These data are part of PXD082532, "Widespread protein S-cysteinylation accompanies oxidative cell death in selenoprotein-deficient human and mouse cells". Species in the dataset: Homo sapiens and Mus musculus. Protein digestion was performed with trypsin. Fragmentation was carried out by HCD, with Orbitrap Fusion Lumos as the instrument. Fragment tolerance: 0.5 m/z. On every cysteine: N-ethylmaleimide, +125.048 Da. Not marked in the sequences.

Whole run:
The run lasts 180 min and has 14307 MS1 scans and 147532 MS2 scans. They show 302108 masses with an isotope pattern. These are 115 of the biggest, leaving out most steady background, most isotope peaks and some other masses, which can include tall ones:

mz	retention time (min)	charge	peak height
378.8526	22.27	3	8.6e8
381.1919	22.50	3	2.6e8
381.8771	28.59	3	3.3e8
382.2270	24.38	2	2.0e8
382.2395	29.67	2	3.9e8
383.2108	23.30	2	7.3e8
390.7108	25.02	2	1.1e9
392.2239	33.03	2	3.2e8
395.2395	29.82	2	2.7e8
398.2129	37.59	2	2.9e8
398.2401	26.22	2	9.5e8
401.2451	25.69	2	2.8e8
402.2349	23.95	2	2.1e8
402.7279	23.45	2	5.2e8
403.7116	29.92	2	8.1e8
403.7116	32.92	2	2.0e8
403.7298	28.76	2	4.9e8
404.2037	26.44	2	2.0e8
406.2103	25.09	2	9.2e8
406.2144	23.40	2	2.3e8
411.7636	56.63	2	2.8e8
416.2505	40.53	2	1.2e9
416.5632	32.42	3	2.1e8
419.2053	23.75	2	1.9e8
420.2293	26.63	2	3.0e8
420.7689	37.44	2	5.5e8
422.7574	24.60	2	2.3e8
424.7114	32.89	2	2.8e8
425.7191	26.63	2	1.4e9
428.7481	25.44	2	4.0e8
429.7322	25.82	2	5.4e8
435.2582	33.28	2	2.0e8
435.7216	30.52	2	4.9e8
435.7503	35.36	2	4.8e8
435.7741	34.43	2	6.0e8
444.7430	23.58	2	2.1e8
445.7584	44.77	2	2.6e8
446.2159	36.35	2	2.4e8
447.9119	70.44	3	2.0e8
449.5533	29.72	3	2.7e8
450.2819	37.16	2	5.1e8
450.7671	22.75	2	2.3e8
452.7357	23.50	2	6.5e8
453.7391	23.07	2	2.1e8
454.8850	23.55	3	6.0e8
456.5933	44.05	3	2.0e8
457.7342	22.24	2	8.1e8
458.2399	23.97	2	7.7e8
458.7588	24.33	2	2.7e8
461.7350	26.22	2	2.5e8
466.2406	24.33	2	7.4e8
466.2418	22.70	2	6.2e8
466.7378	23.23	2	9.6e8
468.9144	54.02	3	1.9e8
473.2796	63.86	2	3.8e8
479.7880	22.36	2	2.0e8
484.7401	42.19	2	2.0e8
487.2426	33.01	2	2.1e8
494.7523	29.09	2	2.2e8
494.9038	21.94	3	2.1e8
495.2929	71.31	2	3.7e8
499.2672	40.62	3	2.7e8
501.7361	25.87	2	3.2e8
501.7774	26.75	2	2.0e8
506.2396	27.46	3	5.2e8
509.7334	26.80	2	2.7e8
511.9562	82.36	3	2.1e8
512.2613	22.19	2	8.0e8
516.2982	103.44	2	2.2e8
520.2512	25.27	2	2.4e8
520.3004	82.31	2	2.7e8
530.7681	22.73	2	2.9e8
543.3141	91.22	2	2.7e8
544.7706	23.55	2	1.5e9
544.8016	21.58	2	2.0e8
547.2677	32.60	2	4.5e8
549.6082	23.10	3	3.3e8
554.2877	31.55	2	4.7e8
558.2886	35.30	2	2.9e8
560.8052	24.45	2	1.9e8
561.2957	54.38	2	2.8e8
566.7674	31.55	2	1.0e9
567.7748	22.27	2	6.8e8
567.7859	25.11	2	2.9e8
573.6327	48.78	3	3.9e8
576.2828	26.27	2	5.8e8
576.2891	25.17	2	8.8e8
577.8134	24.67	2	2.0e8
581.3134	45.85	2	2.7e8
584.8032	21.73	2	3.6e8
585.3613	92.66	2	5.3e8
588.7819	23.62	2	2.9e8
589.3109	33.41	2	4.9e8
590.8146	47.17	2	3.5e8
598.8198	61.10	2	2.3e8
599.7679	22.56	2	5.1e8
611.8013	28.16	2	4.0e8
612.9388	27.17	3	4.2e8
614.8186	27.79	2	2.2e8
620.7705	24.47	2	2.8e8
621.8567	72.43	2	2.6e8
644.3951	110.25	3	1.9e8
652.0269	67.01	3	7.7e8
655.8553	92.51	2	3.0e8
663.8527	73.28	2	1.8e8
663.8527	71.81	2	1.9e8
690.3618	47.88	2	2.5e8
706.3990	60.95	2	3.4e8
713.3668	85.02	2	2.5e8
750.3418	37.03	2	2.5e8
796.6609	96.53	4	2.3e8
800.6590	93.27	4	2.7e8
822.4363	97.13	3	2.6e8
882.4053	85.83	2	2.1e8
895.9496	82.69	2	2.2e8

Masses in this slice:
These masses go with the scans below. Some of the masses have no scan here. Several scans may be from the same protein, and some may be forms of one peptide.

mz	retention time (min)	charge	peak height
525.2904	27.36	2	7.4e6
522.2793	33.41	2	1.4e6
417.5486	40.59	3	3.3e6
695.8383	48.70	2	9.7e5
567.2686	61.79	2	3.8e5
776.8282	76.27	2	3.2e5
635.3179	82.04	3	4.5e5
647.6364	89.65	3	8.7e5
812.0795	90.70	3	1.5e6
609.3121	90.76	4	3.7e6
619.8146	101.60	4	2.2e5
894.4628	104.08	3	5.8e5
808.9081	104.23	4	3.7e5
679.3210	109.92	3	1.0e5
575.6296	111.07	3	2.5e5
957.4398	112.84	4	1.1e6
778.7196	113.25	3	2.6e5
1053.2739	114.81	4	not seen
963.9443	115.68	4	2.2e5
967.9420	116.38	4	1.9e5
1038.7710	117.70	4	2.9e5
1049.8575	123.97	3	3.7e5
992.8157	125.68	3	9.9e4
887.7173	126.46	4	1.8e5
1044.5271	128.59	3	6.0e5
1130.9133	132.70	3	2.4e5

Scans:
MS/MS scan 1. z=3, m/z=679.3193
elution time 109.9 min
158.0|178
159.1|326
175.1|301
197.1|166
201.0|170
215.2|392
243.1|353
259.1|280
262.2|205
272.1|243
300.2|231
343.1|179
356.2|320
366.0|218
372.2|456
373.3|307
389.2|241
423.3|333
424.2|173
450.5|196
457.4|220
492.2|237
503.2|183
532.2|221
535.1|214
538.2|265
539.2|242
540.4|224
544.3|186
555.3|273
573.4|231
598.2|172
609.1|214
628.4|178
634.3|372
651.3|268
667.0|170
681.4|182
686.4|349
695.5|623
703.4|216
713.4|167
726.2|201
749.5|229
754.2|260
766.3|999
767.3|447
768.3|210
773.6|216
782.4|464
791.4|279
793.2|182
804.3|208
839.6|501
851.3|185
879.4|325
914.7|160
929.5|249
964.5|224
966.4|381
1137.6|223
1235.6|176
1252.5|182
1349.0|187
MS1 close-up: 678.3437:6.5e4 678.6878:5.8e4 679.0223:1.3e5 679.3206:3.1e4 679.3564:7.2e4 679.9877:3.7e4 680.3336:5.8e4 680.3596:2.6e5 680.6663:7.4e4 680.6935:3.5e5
Candidates, best first: {"LEELWLDGNSLCDTFR": "99%"}
Protein: Nuclear RNA export factor 1 (NXF1, Q9UBU9, Homo sapiens)
Identified fragments:
imm(W): 159.1
y1: 175.1
a2: 215.2
b2: 243.1
b3: 372.2
y3: 423.3
y4: 538.2
y5: 766.3
y5 M+1: 767.3
y6: 879.4
y7: 966.4
y9: 1137.6
y10: 1252.5

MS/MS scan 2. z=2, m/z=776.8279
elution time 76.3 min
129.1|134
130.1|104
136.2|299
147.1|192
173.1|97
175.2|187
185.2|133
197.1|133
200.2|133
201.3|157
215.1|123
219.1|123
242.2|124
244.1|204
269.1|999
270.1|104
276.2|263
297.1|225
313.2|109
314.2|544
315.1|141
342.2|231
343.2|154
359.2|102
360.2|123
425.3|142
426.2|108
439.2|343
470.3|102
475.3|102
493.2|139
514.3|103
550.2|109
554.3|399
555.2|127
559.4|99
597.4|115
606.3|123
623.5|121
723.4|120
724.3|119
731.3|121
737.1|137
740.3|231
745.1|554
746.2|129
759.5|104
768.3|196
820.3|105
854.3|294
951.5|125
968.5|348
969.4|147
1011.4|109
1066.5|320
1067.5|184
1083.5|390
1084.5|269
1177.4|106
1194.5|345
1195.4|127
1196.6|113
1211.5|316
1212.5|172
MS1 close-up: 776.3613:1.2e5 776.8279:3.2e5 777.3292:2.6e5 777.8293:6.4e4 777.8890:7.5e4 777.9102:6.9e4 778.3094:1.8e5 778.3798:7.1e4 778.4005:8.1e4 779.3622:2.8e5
Candidates, best first: {"CLQDNNWDYTR": "99%"}
Protein: Nuclear RNA export factor 1 (NXF1, Q9UBU9, Homo sapiens)
Identified fragments:
imm(Y): 136.2
y1: 175.2
y2: 276.2
a2: 314.2
b2: 342.2
y3: 439.2
b3: 470.3
y4: 554.3
y4 M+1: 555.2
y9^2: 606.3
y5-17: 723.4
y5: 740.3
y6: 854.3
y7: 968.5
y7 M+1: 969.4
y8-17: 1066.5
y8-17 M+1: 1067.5
y8: 1083.5
y8 M+1: 1084.5
y9-17: 1194.5
y9-17 M+1: 1195.4
y9: 1211.5
y9 M+1: 1212.5

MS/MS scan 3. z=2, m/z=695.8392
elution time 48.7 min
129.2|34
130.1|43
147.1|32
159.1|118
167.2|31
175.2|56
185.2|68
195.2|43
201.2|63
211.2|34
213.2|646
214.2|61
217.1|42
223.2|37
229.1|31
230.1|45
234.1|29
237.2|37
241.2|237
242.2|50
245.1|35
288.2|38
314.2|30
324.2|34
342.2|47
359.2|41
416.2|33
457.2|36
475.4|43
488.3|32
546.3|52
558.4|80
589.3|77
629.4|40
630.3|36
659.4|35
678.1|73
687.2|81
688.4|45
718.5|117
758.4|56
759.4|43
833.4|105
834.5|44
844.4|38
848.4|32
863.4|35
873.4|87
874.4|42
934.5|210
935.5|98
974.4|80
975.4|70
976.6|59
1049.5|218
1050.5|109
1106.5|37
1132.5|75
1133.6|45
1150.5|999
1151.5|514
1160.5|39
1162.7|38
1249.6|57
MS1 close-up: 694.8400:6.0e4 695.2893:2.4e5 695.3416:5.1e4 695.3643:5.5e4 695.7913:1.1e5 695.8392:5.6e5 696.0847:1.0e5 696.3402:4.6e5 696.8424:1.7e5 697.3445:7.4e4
Candidates, best first: {"(ac)-VVTDTDETELAR": "65%"}
Protein: Eukaryotic translation initiation factor 2 subunit 1 (EIF2S1, P05198, Homo sapiens), if the peptide is right
Identified fragments:
y1: 175.2
a2: 213.2
b2-18: 223.2
y2-17: 229.1
b2: 241.2
a3: 314.2
b3-18: 324.2
b3: 342.2
y3: 359.2
b4: 457.2
y4: 488.3
b5: 558.4
y5: 589.3
y6: 718.5
y7: 833.4
y7 M+1: 834.5
y8: 934.5
y8 M+1: 935.5
y9: 1049.5
y9 M+1: 1050.5
y10-18: 1132.5
y10: 1150.5
y10 M+1: 1151.5
y11: 1249.6

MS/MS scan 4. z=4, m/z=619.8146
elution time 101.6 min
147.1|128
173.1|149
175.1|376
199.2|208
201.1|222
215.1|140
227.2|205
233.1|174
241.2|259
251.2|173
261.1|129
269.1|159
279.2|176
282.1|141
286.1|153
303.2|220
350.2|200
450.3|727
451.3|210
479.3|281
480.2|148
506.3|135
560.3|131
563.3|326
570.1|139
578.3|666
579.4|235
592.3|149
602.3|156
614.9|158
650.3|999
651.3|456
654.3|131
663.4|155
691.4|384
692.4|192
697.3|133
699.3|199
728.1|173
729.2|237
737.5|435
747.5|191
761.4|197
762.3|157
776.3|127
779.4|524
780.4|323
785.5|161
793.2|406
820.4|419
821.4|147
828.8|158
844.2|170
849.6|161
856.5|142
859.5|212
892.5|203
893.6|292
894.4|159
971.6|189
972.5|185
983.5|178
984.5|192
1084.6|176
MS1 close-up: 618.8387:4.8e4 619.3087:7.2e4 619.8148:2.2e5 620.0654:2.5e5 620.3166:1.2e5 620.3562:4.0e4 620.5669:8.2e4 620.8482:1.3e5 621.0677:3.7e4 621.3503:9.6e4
Candidates, best first: {"(ac)-HVAEVLEYTKDEQLESLFQR": "75%"}
Protein: Eukaryotic translation initiation factor 2 subunit 1 (EIF2S1, P05198, Homo sapiens), if the peptide is right
Identified fragments:
y1: 175.1
a2: 251.2
b2: 279.2
y4^2: 282.1
y2: 303.2
b3: 350.2
y3: 450.3
y3 M+1: 451.3
b4: 479.3
b5-18: 560.3
y4: 563.3
b5: 578.3
b5 M+1: 579.4
y5: 650.3
y5 M+1: 651.3
a6: 663.4
b6: 691.4
b6 M+1: 692.4
y11^2: 697.3
b12^2: 729.2
y12^2: 747.5
y6-18: 761.4
y6: 779.4
y6 M+1: 780.4
b13^2: 793.2
b7: 820.4
b7 M+1: 821.4
y13^2: 828.8
b14^2: 849.6
y7: 892.5
y14^2: 893.6
b8: 983.5
b9: 1084.6

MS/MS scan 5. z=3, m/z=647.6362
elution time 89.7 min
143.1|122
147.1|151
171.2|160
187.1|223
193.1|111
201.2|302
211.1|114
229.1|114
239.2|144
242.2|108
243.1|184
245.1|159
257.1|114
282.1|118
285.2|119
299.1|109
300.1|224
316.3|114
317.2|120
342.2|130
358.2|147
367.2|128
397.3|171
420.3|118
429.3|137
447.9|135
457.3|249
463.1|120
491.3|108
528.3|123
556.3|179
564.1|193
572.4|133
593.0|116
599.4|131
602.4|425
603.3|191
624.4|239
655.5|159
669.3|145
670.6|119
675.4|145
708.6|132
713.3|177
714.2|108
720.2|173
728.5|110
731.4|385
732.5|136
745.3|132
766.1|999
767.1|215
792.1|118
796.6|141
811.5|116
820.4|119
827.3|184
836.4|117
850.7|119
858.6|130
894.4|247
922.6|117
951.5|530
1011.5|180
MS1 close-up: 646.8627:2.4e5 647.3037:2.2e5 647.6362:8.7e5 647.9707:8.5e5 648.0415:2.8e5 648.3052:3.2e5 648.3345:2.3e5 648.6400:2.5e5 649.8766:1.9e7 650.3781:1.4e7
Candidates, best first: {"ADIEVACYGYEGIDAVK": "99%"}
Protein: Eukaryotic translation initiation factor 2 subunit 1 (EIF2S1, P05198, Homo sapiens)
Identified fragments:
y1: 147.1
b2: 187.1
y2-17: 229.1
b3-18: 282.1
b3: 300.1
y3: 317.2
b4: 429.3
y8^2: 447.9
b6: 599.4
y6: 602.4
y6 M+1: 603.3
y7-18: 713.3
y7: 731.4
y7 M+1: 732.5
b7: 827.3
y8: 894.4
y9: 951.5

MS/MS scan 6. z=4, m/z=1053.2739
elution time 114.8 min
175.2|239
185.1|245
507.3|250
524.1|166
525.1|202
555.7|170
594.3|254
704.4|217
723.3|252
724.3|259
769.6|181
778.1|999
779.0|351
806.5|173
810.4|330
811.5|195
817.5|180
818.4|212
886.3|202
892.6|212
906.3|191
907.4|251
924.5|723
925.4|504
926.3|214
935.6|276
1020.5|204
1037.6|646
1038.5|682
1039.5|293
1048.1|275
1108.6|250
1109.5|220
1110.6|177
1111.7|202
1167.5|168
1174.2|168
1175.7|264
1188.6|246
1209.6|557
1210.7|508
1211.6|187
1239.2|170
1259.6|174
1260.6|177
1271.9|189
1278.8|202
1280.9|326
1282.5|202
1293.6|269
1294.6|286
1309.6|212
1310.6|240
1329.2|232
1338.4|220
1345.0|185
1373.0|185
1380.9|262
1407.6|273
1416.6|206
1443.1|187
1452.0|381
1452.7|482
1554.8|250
Candidates, best first: {"(ac)-AALPSHVVTM(ox)LDNFPTNLHPMSQLSAAVTALNSESNFAR": "25%"}
Protein: Citrate synthase, mitochondrial (CS, O75390, Homo sapiens), if the peptide is right
Identified fragments:
y1: 175.2
b2: 185.1
y4: 507.3
y5: 594.3
b13^2: 704.4
y6: 723.3
y15^2: 769.6
b14^2: 778.1
y7: 810.4
y7 M+1: 811.5
b8: 817.5
y8-17: 907.4
y8: 924.5
y8 M+1: 925.4
y9-17: 1020.5
y9: 1037.6
y20-18^2: 1038.5
y10: 1108.6
y10 M+1: 1109.5
y11: 1209.6
y11 M+1: 1210.7
b23-18^2 or y24-17^2: 1271.9
b23^2: 1280.9
b12: 1293.6
b25^2: 1380.9
b26^2: 1416.6
b27^2: 1452.0
b14: 1554.8

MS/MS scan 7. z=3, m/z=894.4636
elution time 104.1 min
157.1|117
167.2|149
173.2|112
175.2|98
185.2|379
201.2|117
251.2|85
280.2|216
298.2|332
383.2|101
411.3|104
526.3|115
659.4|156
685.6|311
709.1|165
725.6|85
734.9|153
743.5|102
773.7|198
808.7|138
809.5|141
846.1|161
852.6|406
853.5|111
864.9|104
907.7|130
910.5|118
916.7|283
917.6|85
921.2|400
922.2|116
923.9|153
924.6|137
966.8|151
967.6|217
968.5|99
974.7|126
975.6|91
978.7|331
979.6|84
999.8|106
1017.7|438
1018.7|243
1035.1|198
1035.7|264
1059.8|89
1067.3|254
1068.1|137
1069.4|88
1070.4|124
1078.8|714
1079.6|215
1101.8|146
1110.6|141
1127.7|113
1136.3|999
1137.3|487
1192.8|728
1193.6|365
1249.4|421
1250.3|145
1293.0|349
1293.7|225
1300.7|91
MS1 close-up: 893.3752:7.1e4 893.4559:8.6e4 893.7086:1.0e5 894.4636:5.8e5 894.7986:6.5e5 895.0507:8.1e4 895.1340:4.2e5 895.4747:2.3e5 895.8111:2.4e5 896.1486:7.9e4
Candidates, best first: {"PSILDSLDLNEDEREVLINNINR": "99%"}
Protein: Eukaryotic translation initiation factor 2 subunit 1 (EIF2S1, P05198, Homo sapiens)
Identified fragments:
a2 or y1-18: 157.1
b2-18: 167.2
y1: 175.2
b2: 185.2
b3-18: 280.2
b3: 298.2
a4: 383.2
b4: 411.3
b5: 526.3
y11^2: 685.6
y6: 743.5
y14^2: 864.9
y15^2: 921.2
y16^2: 978.7
b18-18^2: 1017.7
y17^2: 1035.1
y18^2: 1078.8
y19^2: 1136.3
y20^2: 1192.8
y21^2: 1249.4
y22^2: 1293.0

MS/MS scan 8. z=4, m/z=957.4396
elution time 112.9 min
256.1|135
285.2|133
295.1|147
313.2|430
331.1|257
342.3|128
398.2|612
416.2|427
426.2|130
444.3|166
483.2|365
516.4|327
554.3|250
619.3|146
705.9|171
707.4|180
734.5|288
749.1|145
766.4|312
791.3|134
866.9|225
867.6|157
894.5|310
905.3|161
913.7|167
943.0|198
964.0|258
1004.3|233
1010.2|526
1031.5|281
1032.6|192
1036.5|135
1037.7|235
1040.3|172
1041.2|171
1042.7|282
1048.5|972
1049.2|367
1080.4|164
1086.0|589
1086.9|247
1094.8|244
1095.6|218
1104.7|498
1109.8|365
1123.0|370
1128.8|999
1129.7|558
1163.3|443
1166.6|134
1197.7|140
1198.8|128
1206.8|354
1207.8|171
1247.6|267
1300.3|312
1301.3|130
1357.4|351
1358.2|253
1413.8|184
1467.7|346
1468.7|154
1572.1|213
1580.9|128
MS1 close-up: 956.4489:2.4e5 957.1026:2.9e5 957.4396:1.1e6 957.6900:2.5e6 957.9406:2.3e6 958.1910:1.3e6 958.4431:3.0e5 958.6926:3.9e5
Candidates, best first: {"EGSGIGAIDSNLDWSHNFTNMLGYTDHQFTELTR": "99%"}
Protein: Citrate synthase, mitochondrial (CS, O75390, Homo sapiens)
Identified fragments:
b3-18: 256.1
b4-18: 313.2
b4: 331.1
a5: 416.2
b5-18: 426.2
b5: 444.3
b6-18: 483.2
y8^2: 516.4
b7-18: 554.3
y5: 619.3
y11^2: 705.9
y12^2: 734.5
y6: 766.4
y21^3: 866.9
y7: 894.5
y22^3: 905.3
y15^2: 913.7
y16^2: 964.0
y25^3: 1010.2
y8: 1031.5
y8 M+1: 1032.6
y17^2: 1037.7
y26^3: 1048.5
y18^2: 1094.8
y28^3: 1109.8
y29^3: 1128.8
y19^2: 1163.3
y30^3: 1166.6
y20-18^2: 1197.7
y20^2: 1206.8
y10: 1247.6
y22^2: 1357.4
y23^2: 1413.8
y12: 1467.7
y12 M+1: 1468.7
y26^2: 1572.1
y13: 1580.9

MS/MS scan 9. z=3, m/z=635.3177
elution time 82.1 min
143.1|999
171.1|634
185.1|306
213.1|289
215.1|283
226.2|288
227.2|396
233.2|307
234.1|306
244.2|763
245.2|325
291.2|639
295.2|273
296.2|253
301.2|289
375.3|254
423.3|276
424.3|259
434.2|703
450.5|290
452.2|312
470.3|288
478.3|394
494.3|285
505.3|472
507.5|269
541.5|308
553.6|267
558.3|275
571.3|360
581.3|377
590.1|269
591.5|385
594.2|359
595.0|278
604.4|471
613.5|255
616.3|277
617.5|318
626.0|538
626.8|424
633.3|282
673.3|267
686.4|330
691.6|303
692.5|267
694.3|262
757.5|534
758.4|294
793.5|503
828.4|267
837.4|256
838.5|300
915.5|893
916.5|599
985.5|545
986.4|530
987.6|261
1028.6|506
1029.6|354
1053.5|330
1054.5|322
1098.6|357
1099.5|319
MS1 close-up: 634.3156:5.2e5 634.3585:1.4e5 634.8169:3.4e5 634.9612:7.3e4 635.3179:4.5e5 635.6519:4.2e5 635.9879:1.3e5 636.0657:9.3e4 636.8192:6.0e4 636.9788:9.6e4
Candidates, best first: {"(ac)-IYDAQNELSAATHLTSK": "90%"}
Protein: DCC-interacting protein 13-alpha (APPL1, Q9UKG1, Homo sapiens)
Identified fragments:
y2: 234.1
a2: 291.2
b2-18: 301.2
b3: 434.2
b4: 505.3
b5-17: 616.3
b5: 633.3
y6: 686.4
y7: 757.5
y7 M+1: 758.4
y15^2: 793.5
y8: 828.4
y9: 915.5
y9 M+1: 916.5
y10: 1028.6
y10 M+1: 1029.6

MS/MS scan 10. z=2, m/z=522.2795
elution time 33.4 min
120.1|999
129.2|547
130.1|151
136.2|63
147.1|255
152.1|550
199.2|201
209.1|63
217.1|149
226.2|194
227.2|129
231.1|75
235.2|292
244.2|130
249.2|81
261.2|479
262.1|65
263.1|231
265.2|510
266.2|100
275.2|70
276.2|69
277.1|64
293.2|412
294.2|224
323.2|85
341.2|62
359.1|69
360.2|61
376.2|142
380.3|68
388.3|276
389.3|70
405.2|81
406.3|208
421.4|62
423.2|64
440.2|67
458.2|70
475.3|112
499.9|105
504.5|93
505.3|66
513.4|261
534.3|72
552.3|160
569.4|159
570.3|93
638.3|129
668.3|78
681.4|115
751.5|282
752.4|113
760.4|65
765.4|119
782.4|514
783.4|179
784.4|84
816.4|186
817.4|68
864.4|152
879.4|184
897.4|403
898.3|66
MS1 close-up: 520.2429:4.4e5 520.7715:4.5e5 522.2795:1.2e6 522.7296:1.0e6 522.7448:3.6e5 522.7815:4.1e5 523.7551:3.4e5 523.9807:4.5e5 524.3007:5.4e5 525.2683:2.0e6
Candidates, best first: {"(ac)-HIIYVDNK": "70%"}
Protein: Long-chain-fatty-acid--CoA ligase 4 (ACSL4, O60488, Homo sapiens), if the peptide is right
Identified fragments:
y1-18: 129.2
imm(Y): 136.2
y1: 147.1
a1: 152.1
y2-17: 244.2
y2: 261.2
a2: 265.2
b2-18: 275.2
b2: 293.2
y3: 376.2
b3-18: 388.3
b3: 406.3
y4-17: 458.2
y4: 475.3
precursor-18^2: 513.4
b4: 569.4
y5: 638.3
b5: 668.3
y6: 751.5
y6 M+1: 752.4
b6-18: 765.4
y7: 864.4
b7-18: 879.4
b7: 897.4
b7 M+1: 898.3

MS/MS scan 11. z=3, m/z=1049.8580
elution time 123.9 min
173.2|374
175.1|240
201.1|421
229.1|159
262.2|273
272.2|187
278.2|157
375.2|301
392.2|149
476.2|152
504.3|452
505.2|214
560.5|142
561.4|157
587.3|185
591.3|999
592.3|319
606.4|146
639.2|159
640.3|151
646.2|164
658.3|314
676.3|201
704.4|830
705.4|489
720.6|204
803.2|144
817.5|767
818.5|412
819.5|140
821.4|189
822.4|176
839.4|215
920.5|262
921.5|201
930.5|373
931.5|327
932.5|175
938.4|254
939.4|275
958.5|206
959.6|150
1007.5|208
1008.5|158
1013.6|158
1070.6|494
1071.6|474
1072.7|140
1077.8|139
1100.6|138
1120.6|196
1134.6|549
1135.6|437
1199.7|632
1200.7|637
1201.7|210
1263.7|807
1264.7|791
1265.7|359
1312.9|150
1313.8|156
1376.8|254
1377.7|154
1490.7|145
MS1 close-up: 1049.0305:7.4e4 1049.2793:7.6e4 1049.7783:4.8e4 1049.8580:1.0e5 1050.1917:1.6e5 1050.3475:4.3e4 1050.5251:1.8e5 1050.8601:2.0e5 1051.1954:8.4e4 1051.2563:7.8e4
Candidates, best first: {"SIAEM(ox)GAYVSLLEYNNIEGM(ox)ILLSELSR": "99%"}
Protein: Eukaryotic translation initiation factor 2 subunit 1 (EIF2S1, P05198, Homo sapiens)
Identified fragments:
a2: 173.2
y1: 175.1
b2: 201.1
y2: 262.2
b3: 272.2
y3: 375.2
y4: 504.3
b6-18: 587.3
y5: 591.3
y5 M+1: 592.3
b7-18: 658.3
b7: 676.3
y6: 704.4
y6 M+1: 705.4
y14^2: 803.2
y7: 817.5
y7 M+1: 818.5
b8-18: 821.4
b8: 839.4
b9-18: 920.5
y8: 930.5
b9: 938.4
b10-18 or b18^2: 1007.5
b20-18^2: 1100.6
b11-18: 1120.6
y10: 1134.6
y10 M+1: 1135.6
y11: 1263.7
y11 M+1: 1264.7
b24-18^2: 1313.8
y12: 1376.8
y12 M+1: 1377.7
y13: 1490.7

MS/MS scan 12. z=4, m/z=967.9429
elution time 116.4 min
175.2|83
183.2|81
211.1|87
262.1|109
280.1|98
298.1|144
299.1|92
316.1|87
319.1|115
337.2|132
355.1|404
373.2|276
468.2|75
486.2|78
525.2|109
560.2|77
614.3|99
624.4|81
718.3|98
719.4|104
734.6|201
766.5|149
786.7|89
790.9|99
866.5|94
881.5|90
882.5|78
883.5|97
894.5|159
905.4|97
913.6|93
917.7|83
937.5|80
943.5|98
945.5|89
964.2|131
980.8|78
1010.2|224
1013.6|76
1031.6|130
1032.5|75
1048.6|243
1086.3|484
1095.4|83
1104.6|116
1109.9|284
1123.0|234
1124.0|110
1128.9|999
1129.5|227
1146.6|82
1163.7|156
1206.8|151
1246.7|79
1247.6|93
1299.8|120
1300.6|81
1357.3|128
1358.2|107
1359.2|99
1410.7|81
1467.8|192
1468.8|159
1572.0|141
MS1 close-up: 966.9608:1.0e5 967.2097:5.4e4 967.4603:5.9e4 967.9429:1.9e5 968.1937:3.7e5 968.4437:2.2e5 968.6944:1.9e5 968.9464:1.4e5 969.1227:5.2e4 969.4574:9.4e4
Against scan 8, this peptide measures about 42.01 Da heavier. The peaks in common include that scan's y12^2, y15^2, y20^2, y22^2, y22^3, y26^2, y28^3 and y29^3. Moved by the same mass: that scan's b4 to 373.2, b5 to 486.2.
Candidates, best first: {"(ac)-EGSGIGAIDSNLDWSHNFTNMLGYTDHQFTELTR": "75%"}
Protein: Citrate synthase, mitochondrial (CS, O75390, Homo sapiens), if the peptide is right
Identified fragments:
y1: 175.2
b2-18: 211.1
b3-18: 298.1
b3: 316.1
b4-18: 355.1
b4: 373.2
b5-18: 468.2
b5: 486.2
b6-18: 525.2
b7: 614.3
y10^2: 624.4
y12^2: 734.6
y6: 766.5
y13^2: 790.9
y7: 894.5
y22^3: 905.4
y15^2: 913.6
y24^3: 980.8
y8: 1031.6
y8 M+1: 1032.5
y27^3: 1086.3
y28^3: 1109.9
y29^3: 1128.9
y9-17: 1129.5
y9: 1146.6
y20^2: 1206.8
y10: 1247.6
y21^2: 1299.8
y22^2: 1357.3
y11: 1410.7
y12: 1467.8
y12 M+1: 1468.8
y26^2: 1572.0

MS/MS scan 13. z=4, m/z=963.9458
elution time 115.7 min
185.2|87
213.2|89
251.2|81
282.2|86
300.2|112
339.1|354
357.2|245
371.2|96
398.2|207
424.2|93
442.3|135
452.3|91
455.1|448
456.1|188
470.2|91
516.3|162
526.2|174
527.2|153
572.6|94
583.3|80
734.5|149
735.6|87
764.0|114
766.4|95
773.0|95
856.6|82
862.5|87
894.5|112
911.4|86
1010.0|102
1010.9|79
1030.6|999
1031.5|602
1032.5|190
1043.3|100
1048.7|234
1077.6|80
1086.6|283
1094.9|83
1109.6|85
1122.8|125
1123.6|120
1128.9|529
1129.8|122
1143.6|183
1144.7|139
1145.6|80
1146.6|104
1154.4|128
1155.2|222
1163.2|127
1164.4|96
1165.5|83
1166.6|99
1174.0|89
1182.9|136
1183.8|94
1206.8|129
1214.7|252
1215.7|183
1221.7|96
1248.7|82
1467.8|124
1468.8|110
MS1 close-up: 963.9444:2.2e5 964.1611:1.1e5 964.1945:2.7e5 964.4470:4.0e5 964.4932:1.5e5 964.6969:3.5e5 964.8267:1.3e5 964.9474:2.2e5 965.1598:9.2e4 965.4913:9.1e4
Relative to scan 8, the neutral mass is about 26.02 Da heavier. The peaks in common include that scan's y12^2, y18^2, y19^2, y20^2, y25^3, y28^3, y29^3 and y30^3. Moved by the same mass: that scan's b4 to 357.2, b5 to 470.2.
Candidates, best first: {"(+26)-EGSGIGAIDSNLDWSHNFTNMLGYTDHQFTELTR": "85%"}
Protein: Citrate synthase, mitochondrial (CS, O75390, Homo sapiens)
Identified fragments:
a2: 185.2
b2: 213.2
b3-18: 282.2
b3: 300.2
b4-18: 339.1
b4: 357.2
y3-18: 371.2
b5-18: 452.3
b5: 470.2
y8^2: 516.3
y12^2: 734.5
y6: 766.4
y14^2: 856.6
y7: 894.5
y25^3: 1010.0
y18^2: 1094.9
y28^3: 1109.6
y29^3: 1128.9
y9: 1146.6
y19^2: 1163.2
y30^3: 1166.6
y20^2: 1206.8
y12: 1467.8
y12 M+1: 1468.8

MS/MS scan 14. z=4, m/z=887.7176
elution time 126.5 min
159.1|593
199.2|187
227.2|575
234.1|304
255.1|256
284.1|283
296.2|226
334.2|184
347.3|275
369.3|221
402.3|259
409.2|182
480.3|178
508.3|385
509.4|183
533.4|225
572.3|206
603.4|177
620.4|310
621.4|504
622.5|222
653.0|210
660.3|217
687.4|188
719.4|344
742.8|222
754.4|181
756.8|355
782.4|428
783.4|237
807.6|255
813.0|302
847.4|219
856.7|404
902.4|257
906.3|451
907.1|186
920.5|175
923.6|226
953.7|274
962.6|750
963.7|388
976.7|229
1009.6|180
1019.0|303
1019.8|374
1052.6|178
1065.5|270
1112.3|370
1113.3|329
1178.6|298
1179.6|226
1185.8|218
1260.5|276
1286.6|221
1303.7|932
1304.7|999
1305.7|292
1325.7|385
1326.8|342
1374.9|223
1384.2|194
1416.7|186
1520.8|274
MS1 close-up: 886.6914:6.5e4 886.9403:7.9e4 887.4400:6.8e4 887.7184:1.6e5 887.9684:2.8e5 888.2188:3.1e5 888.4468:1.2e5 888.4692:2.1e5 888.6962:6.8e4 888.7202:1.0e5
Candidates, best first: {"AKGGEEPLPEGLFWLLVTGHIPTEEQVSWLSK": "99%"}
Protein: Citrate synthase, mitochondrial (CS, O75390, Homo sapiens)
Identified fragments:
imm(W): 159.1
y2: 234.1
b4-18: 296.2
y3: 347.3
y4 or b11^2: 533.4
b6: 572.3
y5-17: 603.4
y5: 620.4
y6: 719.4
a8: 754.4
b14^2: 756.8
b8: 782.4
b8 M+1: 783.4
b15^2: 813.0
y7: 847.4
y15^2: 856.7
y16^2: 906.3
y17-18^2: 953.7
y17^2: 962.6
y18^2: 1019.0
b11: 1065.5
y19^2: 1112.3
b12: 1178.6
b12 M+1: 1179.6
y20^2: 1185.8
b24^2 or y11-17: 1286.6
y11: 1303.7
b13: 1325.7
b13 M+1: 1326.8
y24-18^2: 1374.9
y24^2: 1384.2
y12: 1416.7

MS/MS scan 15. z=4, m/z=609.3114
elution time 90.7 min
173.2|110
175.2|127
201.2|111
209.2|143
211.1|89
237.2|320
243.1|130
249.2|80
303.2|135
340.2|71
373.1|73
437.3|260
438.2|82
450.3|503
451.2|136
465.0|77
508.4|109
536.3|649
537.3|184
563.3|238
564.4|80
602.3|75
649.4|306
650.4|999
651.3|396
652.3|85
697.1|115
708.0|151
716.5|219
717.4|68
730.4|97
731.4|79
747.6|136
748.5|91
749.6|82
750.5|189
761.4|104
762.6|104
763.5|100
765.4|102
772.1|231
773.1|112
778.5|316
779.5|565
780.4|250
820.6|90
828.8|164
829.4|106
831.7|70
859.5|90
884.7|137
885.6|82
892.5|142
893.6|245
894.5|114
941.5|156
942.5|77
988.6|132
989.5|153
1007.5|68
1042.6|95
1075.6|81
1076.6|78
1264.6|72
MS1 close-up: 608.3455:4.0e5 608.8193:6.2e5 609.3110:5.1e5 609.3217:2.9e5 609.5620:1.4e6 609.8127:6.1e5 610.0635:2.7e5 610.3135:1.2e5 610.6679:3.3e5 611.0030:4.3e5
Candidates, best first: {"HVAEVLEYTKDEQLESLFQR": "99%"}
Protein: Eukaryotic translation initiation factor 2 subunit 1 (EIF2S1, P05198, Homo sapiens)
Identified fragments:
y1: 175.2
a2: 209.2
b2: 237.2
y2: 303.2
b4: 437.3
b4 M+1: 438.2
y3: 450.3
y3 M+1: 451.2
y11^3: 465.0
a5: 508.4
b5: 536.3
b5 M+1: 537.3
y4: 563.3
y4 M+1: 564.4
b6: 649.4
y5: 650.4
y5 M+1: 651.3
y11^2: 697.1
b12^2: 708.0
y12^2: 747.6
y6-18 or b7-17: 761.4
b13^2: 772.1
b7: 778.5
y6: 779.5
y6 M+1: 780.4
b14^2 or y13^2: 828.8
y7: 892.5
y14^2: 893.6
b8: 941.5
b8 M+1: 942.5
b9: 1042.6
y10: 1264.6

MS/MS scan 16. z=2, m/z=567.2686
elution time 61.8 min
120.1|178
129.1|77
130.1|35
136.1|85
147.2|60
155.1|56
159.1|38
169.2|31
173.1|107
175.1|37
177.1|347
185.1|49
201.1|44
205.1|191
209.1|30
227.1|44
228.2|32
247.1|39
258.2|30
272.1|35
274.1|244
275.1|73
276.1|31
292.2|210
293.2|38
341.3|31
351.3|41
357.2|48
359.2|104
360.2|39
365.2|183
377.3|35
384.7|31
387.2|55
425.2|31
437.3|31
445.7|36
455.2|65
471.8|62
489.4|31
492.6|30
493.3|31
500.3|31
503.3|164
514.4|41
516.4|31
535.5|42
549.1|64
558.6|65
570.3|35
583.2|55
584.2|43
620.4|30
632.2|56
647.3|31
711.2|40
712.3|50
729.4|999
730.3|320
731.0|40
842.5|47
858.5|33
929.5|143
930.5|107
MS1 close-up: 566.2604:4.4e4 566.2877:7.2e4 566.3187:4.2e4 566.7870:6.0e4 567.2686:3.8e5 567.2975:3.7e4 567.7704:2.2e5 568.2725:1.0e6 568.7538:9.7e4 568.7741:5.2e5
Candidates, best first: {"GFSIPECQK": "99%"}
Protein: Citrate synthase, mitochondrial (CS, O75390, Homo sapiens)
Identified fragments:
imm(F): 120.1
y1-18: 129.1
y1: 147.2
a2: 177.1
b2: 205.1
y2-17: 258.2
b3-18: 274.1
b3: 292.2
y5^2: 365.2
a4: 377.3
b4-18: 387.2
y3: 503.3
y4: 632.2
y5-17: 712.3
y5: 729.4
y5 M+1: 730.3
y6: 842.5
y7: 929.5
y7 M+1: 930.5

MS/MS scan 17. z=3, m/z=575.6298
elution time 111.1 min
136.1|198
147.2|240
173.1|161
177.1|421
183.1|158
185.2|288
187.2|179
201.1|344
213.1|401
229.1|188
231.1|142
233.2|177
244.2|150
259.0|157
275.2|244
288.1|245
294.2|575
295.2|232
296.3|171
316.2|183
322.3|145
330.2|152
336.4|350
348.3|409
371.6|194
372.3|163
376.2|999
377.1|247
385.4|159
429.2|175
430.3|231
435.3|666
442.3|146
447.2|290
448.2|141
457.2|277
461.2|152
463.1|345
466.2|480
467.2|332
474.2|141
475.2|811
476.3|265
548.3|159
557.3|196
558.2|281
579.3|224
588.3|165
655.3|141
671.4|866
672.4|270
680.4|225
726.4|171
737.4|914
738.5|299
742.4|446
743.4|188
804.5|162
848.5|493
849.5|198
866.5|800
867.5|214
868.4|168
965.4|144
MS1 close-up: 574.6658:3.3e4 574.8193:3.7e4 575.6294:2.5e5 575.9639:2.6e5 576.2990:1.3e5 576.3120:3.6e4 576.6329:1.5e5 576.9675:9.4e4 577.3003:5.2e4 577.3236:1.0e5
Candidates, best first: {"(+26)-EGYVLTAVEGTIGDFK": "90%"}
Protein: BOS complex subunit NOMO2 (NOMO2, Q5JPE7, Homo sapiens) (or a close relative)
Identified fragments:
imm(Y): 136.1
y1: 147.2
a2: 185.2
b2: 213.1
y2: 294.2
a3: 348.3
b3: 376.2
b3 M+1: 377.1
b8^2: 430.3
b4-18: 457.2
y4: 466.2
b4: 475.2
b4 M+1: 476.3
y5: 579.3
b5: 588.3
b6-18: 671.4
b6-18 M+1: 672.4
y6: 680.4
y7: 737.4
y7 M+1: 738.5
b7-18: 742.4
b7-18 M+1: 743.4
y8: 866.5
y8 M+1: 867.5

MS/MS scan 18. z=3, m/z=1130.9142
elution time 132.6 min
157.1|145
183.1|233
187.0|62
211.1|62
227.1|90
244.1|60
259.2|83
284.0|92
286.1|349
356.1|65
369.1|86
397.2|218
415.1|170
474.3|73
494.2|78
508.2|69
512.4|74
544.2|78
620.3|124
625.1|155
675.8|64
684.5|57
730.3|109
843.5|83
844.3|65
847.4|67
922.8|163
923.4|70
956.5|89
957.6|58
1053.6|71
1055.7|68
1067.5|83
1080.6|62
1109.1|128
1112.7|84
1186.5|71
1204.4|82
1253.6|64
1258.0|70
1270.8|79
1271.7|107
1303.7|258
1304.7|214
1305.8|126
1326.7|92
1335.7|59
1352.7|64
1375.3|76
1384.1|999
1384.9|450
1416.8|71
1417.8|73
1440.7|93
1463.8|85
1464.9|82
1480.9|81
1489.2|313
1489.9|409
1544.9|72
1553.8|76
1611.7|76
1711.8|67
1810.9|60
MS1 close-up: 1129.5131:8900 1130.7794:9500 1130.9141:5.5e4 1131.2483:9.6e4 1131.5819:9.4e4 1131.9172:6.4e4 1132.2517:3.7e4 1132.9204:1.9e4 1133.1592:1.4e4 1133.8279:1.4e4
Candidates, best first: {"(ac)-GGEEPLPEGLFWLLVTGHIPTEEQVSWLSK": "35%"}
Protein: Citrate synthase, mitochondrial (CS, O75390, Homo sapiens), if the peptide is right
Identified fragments:
b2: 157.1
b3: 286.1
b4-18: 397.2
b4: 415.1
b5-18: 494.2
b5: 512.4
y5: 620.3
b6: 625.1
y24^3: 922.8
y22^2: 1270.8
y11: 1303.7
y11 M+1: 1304.7
y23^2: 1335.7
y24^2: 1384.1
y12: 1416.8
y12 M+1: 1417.8
y25^2: 1440.7
y26^2: 1489.2
y13: 1553.8
y15: 1711.8
y16: 1810.9

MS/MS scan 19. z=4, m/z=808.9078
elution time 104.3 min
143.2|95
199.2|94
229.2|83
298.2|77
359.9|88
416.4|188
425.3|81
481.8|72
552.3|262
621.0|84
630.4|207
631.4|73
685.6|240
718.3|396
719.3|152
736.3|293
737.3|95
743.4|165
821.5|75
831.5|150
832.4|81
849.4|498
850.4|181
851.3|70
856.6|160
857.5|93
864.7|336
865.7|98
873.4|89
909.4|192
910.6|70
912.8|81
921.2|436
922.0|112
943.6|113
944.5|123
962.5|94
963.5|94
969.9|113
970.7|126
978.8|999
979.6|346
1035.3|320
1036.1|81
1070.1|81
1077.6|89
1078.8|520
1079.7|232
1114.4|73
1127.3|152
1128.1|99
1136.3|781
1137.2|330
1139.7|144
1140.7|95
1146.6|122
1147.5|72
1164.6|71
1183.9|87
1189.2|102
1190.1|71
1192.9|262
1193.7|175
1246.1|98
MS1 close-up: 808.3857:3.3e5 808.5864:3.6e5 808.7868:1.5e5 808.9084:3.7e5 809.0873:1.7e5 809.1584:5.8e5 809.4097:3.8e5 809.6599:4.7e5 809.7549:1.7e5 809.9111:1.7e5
Candidates, best first: {"(ac)-HAVSDPSILDSLDLNEDEREVLINNINR": "35%"}
Protein: Eukaryotic translation initiation factor 2 subunit 1 (EIF2S1, P05198, Homo sapiens), if the peptide is right
Identified fragments:
b8^2: 425.3
b9^2: 481.8
b5: 552.3
y10^2: 621.0
y5: 630.4
y5 M+1: 631.4
y11^2: 685.6
b7-18: 718.3
b7-18 M+1: 719.3
b7: 736.3
b7 M+1: 737.3
y6: 743.4
a8: 821.5
b8-18: 831.5
b8-18 M+1: 832.4
b8: 849.4
b8 M+1: 850.4
y7: 856.6
y7 M+1: 857.5
y14^2: 864.7
y15^2: 921.2
b9-18 or b25^3: 944.5
b9: 962.5
y16^2: 978.8
y17^2: 1035.3
b10: 1077.6
y18^2: 1078.8
y19^2: 1136.3
b20^2: 1139.7
b11-18: 1146.6
b11-18 M+1: 1147.5
b11: 1164.6
b21^2: 1189.2
y20^2: 1192.9

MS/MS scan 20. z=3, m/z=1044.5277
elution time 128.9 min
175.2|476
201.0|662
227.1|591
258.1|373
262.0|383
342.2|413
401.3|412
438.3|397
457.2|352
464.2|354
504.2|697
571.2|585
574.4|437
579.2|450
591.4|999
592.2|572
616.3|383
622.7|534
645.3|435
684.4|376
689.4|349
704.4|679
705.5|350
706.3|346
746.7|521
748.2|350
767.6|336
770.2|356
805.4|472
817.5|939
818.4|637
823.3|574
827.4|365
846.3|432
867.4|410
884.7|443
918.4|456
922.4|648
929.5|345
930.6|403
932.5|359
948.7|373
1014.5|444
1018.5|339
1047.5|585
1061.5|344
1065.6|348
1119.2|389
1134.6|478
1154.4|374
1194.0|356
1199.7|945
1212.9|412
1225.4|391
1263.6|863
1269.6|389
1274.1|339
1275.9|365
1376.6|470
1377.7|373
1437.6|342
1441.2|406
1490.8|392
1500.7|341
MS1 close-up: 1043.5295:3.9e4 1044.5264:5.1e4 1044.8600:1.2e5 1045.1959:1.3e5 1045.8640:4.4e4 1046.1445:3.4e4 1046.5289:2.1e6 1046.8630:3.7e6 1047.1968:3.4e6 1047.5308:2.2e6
Compared with scan 11, the neutral mass is about 15.99 Da lighter. Shared peaks include that scan's y5, y6, y7, y8, y10, y11, y12 and y13. Moved by the same mass: scan 11's b8 to 823.3, b9 to 922.4.
Candidates, best first: {"SIAEMGAYVSLLEYNNIEGM(ox)ILLSELSR": "99%"}
Protein: Eukaryotic translation initiation factor 2 subunit 1 (EIF2S1, P05198, Homo sapiens)
Identified fragments:
y1: 175.2
b2: 201.0
y2: 262.0
y4: 504.2
b6-18: 571.2
y5: 591.4
y6: 704.4
y6 M+1: 705.5
b8-18: 805.4
y7: 817.5
y7 M+1: 818.4
b8: 823.3
y15^2: 884.7
b9: 922.4
y8: 930.6
y10: 1134.6
y11: 1263.6
y12: 1376.6
y12 M+1: 1377.7
y13: 1490.8

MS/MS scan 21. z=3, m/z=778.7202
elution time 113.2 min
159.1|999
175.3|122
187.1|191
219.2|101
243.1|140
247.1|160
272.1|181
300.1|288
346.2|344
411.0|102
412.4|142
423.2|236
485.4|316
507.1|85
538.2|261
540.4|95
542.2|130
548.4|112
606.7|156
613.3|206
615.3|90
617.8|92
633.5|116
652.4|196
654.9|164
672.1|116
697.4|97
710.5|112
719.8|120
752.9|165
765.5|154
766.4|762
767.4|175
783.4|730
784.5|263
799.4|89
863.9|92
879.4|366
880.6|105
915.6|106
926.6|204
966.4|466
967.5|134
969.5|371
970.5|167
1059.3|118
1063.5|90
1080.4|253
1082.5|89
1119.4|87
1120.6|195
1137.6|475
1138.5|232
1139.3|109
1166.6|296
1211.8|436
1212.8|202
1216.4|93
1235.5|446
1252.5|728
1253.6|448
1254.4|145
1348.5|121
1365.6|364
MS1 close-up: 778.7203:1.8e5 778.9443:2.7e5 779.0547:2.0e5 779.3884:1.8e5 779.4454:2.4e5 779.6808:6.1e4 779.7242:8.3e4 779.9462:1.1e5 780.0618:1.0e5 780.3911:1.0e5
Compared with scan 1, this peptide measures about 298.20 Da heavier. Recurring here: scan 1's y3, y4, y6, y7, y9 and y10.
Candidates, best first: {"GLKLEELWLDGNSLCDTFR": "99%"}
Protein: Nuclear RNA export factor 1 (NXF1, Q9UBU9, Homo sapiens)
Identified fragments:
imm(W): 159.1
b4: 412.4
y3: 423.2
b8^2: 485.4
y4: 538.2
b9^2: 542.2
y10-18^2: 617.8
b6-18: 652.4
b7-18: 765.5
y5 or b7-17: 766.4
b7: 783.4
b7 M+1: 784.5
y6: 879.4
y6 M+1: 880.6
y7: 966.4
y7 M+1: 967.5
b8: 969.5
b8 M+1: 970.5
y8: 1080.4
y17^2 or b9: 1082.5
y9: 1137.6
y9 M+1: 1138.5
y10: 1252.5
y10 M+1: 1253.6
y11-17: 1348.5
y11: 1365.6

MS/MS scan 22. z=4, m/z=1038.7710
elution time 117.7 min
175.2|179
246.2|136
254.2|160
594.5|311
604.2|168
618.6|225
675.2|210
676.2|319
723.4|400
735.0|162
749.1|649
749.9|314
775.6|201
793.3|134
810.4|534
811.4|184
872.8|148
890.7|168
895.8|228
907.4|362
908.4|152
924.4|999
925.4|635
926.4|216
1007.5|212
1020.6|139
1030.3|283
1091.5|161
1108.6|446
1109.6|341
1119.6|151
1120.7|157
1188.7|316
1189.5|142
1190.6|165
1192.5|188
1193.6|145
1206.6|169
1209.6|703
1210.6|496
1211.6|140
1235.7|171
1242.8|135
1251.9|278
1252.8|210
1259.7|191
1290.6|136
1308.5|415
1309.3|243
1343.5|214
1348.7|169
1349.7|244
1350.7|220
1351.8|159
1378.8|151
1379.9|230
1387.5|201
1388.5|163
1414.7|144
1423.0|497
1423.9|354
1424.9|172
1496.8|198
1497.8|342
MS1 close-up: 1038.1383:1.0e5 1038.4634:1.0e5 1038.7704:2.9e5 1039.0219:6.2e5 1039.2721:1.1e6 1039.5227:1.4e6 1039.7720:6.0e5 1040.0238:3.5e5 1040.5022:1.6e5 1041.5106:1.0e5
Candidates, best first: {"AALPSHVVTMLDNFPTNLHPMSQLSAAVTALNSESNFAR": "99%"}
Protein: Citrate synthase, mitochondrial (CS, O75390, Homo sapiens)
Identified fragments:
y1: 175.2
y2: 246.2
y4^2: 254.2
y5: 594.5
b12^2: 618.6
y6: 723.4
b14^2: 749.1
b8: 775.6
y7-17: 793.3
y7: 810.4
y7 M+1: 811.4
b24^3: 872.8
y8-17: 907.4
y8-17 M+1: 908.4
y8: 924.4
y8 M+1: 925.4
b10: 1007.5
b19^2: 1030.3
y10-17: 1091.5
y10: 1108.6
y10 M+1: 1109.6
b11: 1120.7
y11-17: 1192.5
y11-17 M+1: 1193.6
y11: 1209.6
y11 M+1: 1210.6
b12: 1235.7
b23-18^2: 1242.8
b23^2: 1251.9
y12-18: 1290.6
b24^2 or y12: 1308.5
b13: 1349.7
b13 M+1: 1350.7
b26^2: 1387.5
b27^2: 1423.0
b14: 1496.8

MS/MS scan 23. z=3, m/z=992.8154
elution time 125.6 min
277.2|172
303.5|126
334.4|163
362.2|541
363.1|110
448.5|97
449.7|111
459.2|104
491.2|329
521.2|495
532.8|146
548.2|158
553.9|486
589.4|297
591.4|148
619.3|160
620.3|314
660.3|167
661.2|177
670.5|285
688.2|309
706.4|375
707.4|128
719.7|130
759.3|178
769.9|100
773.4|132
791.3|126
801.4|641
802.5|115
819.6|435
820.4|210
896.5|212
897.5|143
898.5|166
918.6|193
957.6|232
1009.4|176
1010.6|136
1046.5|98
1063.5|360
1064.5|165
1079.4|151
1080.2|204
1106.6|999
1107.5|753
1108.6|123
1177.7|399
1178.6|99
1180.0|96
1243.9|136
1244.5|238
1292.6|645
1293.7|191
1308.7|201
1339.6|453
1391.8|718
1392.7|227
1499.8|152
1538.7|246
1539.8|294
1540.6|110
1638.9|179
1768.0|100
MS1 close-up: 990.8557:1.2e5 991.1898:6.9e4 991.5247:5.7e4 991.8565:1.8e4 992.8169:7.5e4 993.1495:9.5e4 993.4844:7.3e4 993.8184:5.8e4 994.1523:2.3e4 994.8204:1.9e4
Candidates, best first: {"(pyro)-QIHEGASLPFFEVFVDAPLHVCEQR": "99%"}
Protein: Bifunctional 3'-phosphoadenosine 5'-phosphosulfate synthase 1 (PAPSS1, O43252, Homo sapiens)
Identified fragments:
b3: 362.2
b3 M+1: 363.1
b9^2: 459.2
b4: 491.2
b5: 548.2
y8^2: 553.9
y9^2: 589.4
b6: 619.3
y4: 660.3
b12^2: 670.5
b7: 706.4
b7 M+1: 707.4
y5: 759.3
y12^2: 769.9
b21^3: 773.4
b8-18: 801.4
b8-18 M+1: 802.5
y13^2: 819.6
y6: 896.5
y6 M+1: 897.5
b9-18: 898.5
y15^2: 957.6
y7: 1009.4
y7 M+1: 1010.6
b10-17: 1046.5
b10: 1063.5
b10 M+1: 1064.5
y17^2: 1079.4
y8: 1106.6
y8 M+1: 1107.5
y9: 1177.7
y9 M+1: 1178.6
y19^2: 1180.0
y21^2: 1243.9
y10: 1292.6
y10 M+1: 1293.7
b12: 1339.6
y11: 1391.8
y11 M+1: 1392.7
y12: 1538.7
y12 M+1: 1539.8

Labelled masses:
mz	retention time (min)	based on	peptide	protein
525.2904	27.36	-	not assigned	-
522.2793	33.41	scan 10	(ac)-HIIYVDNK (uncertain)	ACSL4, if the peptide is right
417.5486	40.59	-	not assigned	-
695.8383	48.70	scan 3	(ac)-VVTDTDETELAR (uncertain)	EIF2S1, if the peptide is right
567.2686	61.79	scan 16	GFSIPECQK	CS
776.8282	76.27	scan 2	CLQDNNWDYTR	NXF1
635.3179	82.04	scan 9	(ac)-IYDAQNELSAATHLTSK	APPL1
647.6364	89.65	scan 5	ADIEVACYGYEGIDAVK	EIF2S1
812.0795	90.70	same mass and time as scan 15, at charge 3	HVAEVLEYTKDEQLESLFQR	EIF2S1
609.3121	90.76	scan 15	HVAEVLEYTKDEQLESLFQR	EIF2S1
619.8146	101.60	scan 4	(ac)-HVAEVLEYTKDEQLESLFQR (uncertain)	EIF2S1, if the peptide is right
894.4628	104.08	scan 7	PSILDSLDLNEDEREVLINNINR	EIF2S1
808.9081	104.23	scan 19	(ac)-HAVSDPSILDSLDLNEDEREVLINNINR (only a guess)	EIF2S1, if the peptide is right
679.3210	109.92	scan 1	LEELWLDGNSLCDTFR	NXF1
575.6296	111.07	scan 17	(+26)-EGYVLTAVEGTIGDFK	NOMO2 (or a close relative)
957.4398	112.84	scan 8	EGSGIGAIDSNLDWSHNFTNMLGYTDHQFTELTR	CS
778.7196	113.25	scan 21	GLKLEELWLDGNSLCDTFR	NXF1
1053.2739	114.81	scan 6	(ac)-AALPSHVVTM(ox)LDNFPTNLHPMSQLSAAVTALNSESNFAR (only a guess)	CS, if the peptide is right
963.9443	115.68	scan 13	(+26)-EGSGIGAIDSNLDWSHNFTNMLGYTDHQFTELTR	CS
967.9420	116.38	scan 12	(ac)-EGSGIGAIDSNLDWSHNFTNMLGYTDHQFTELTR (uncertain)	CS, if the peptide is right
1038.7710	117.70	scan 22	AALPSHVVTMLDNFPTNLHPMSQLSAAVTALNSESNFAR	CS
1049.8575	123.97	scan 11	SIAEM(ox)GAYVSLLEYNNIEGM(ox)ILLSELSR	EIF2S1
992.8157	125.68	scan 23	(pyro)-QIHEGASLPFFEVFVDAPLHVCEQR	PAPSS1
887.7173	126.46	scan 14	AKGGEEPLPEGLFWLLVTGHIPTEEQVSWLSK	CS
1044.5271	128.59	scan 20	SIAEMGAYVSLLEYNNIEGM(ox)ILLSELSR	EIF2S1
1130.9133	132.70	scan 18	(ac)-GGEEPLPEGLFWLLVTGHIPTEEQVSWLSK (only a guess)	CS, if the peptide is right

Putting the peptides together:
- Scans 1, 2 and 21: 3 peptides of Nuclear RNA export factor 1 (NXF1, Q9UBU9, Homo sapiens). These scans cover residues 314-332 and 588-598 of its 619 residues.
- Scans 5, 7, 11, 15 and 20: 4 peptides of Eukaryotic translation initiation factor 2 subunit 1 (EIF2S1, P05198, Homo sapiens). These scans cover residues 26-53, 114-133, 160-182 and 193-209 of its 315 residues. Scans 3, 4 and 19 may belong here too.
- Scans 8, 13, 14, 16 and 22: 4 peptides of Citrate synthase, mitochondrial (CS, O75390, Homo sapiens). These scans cover residues 95-103, 108-139, 145-183 and 223-256 of its 466 residues. Scans 6, 12 and 18 may belong here too.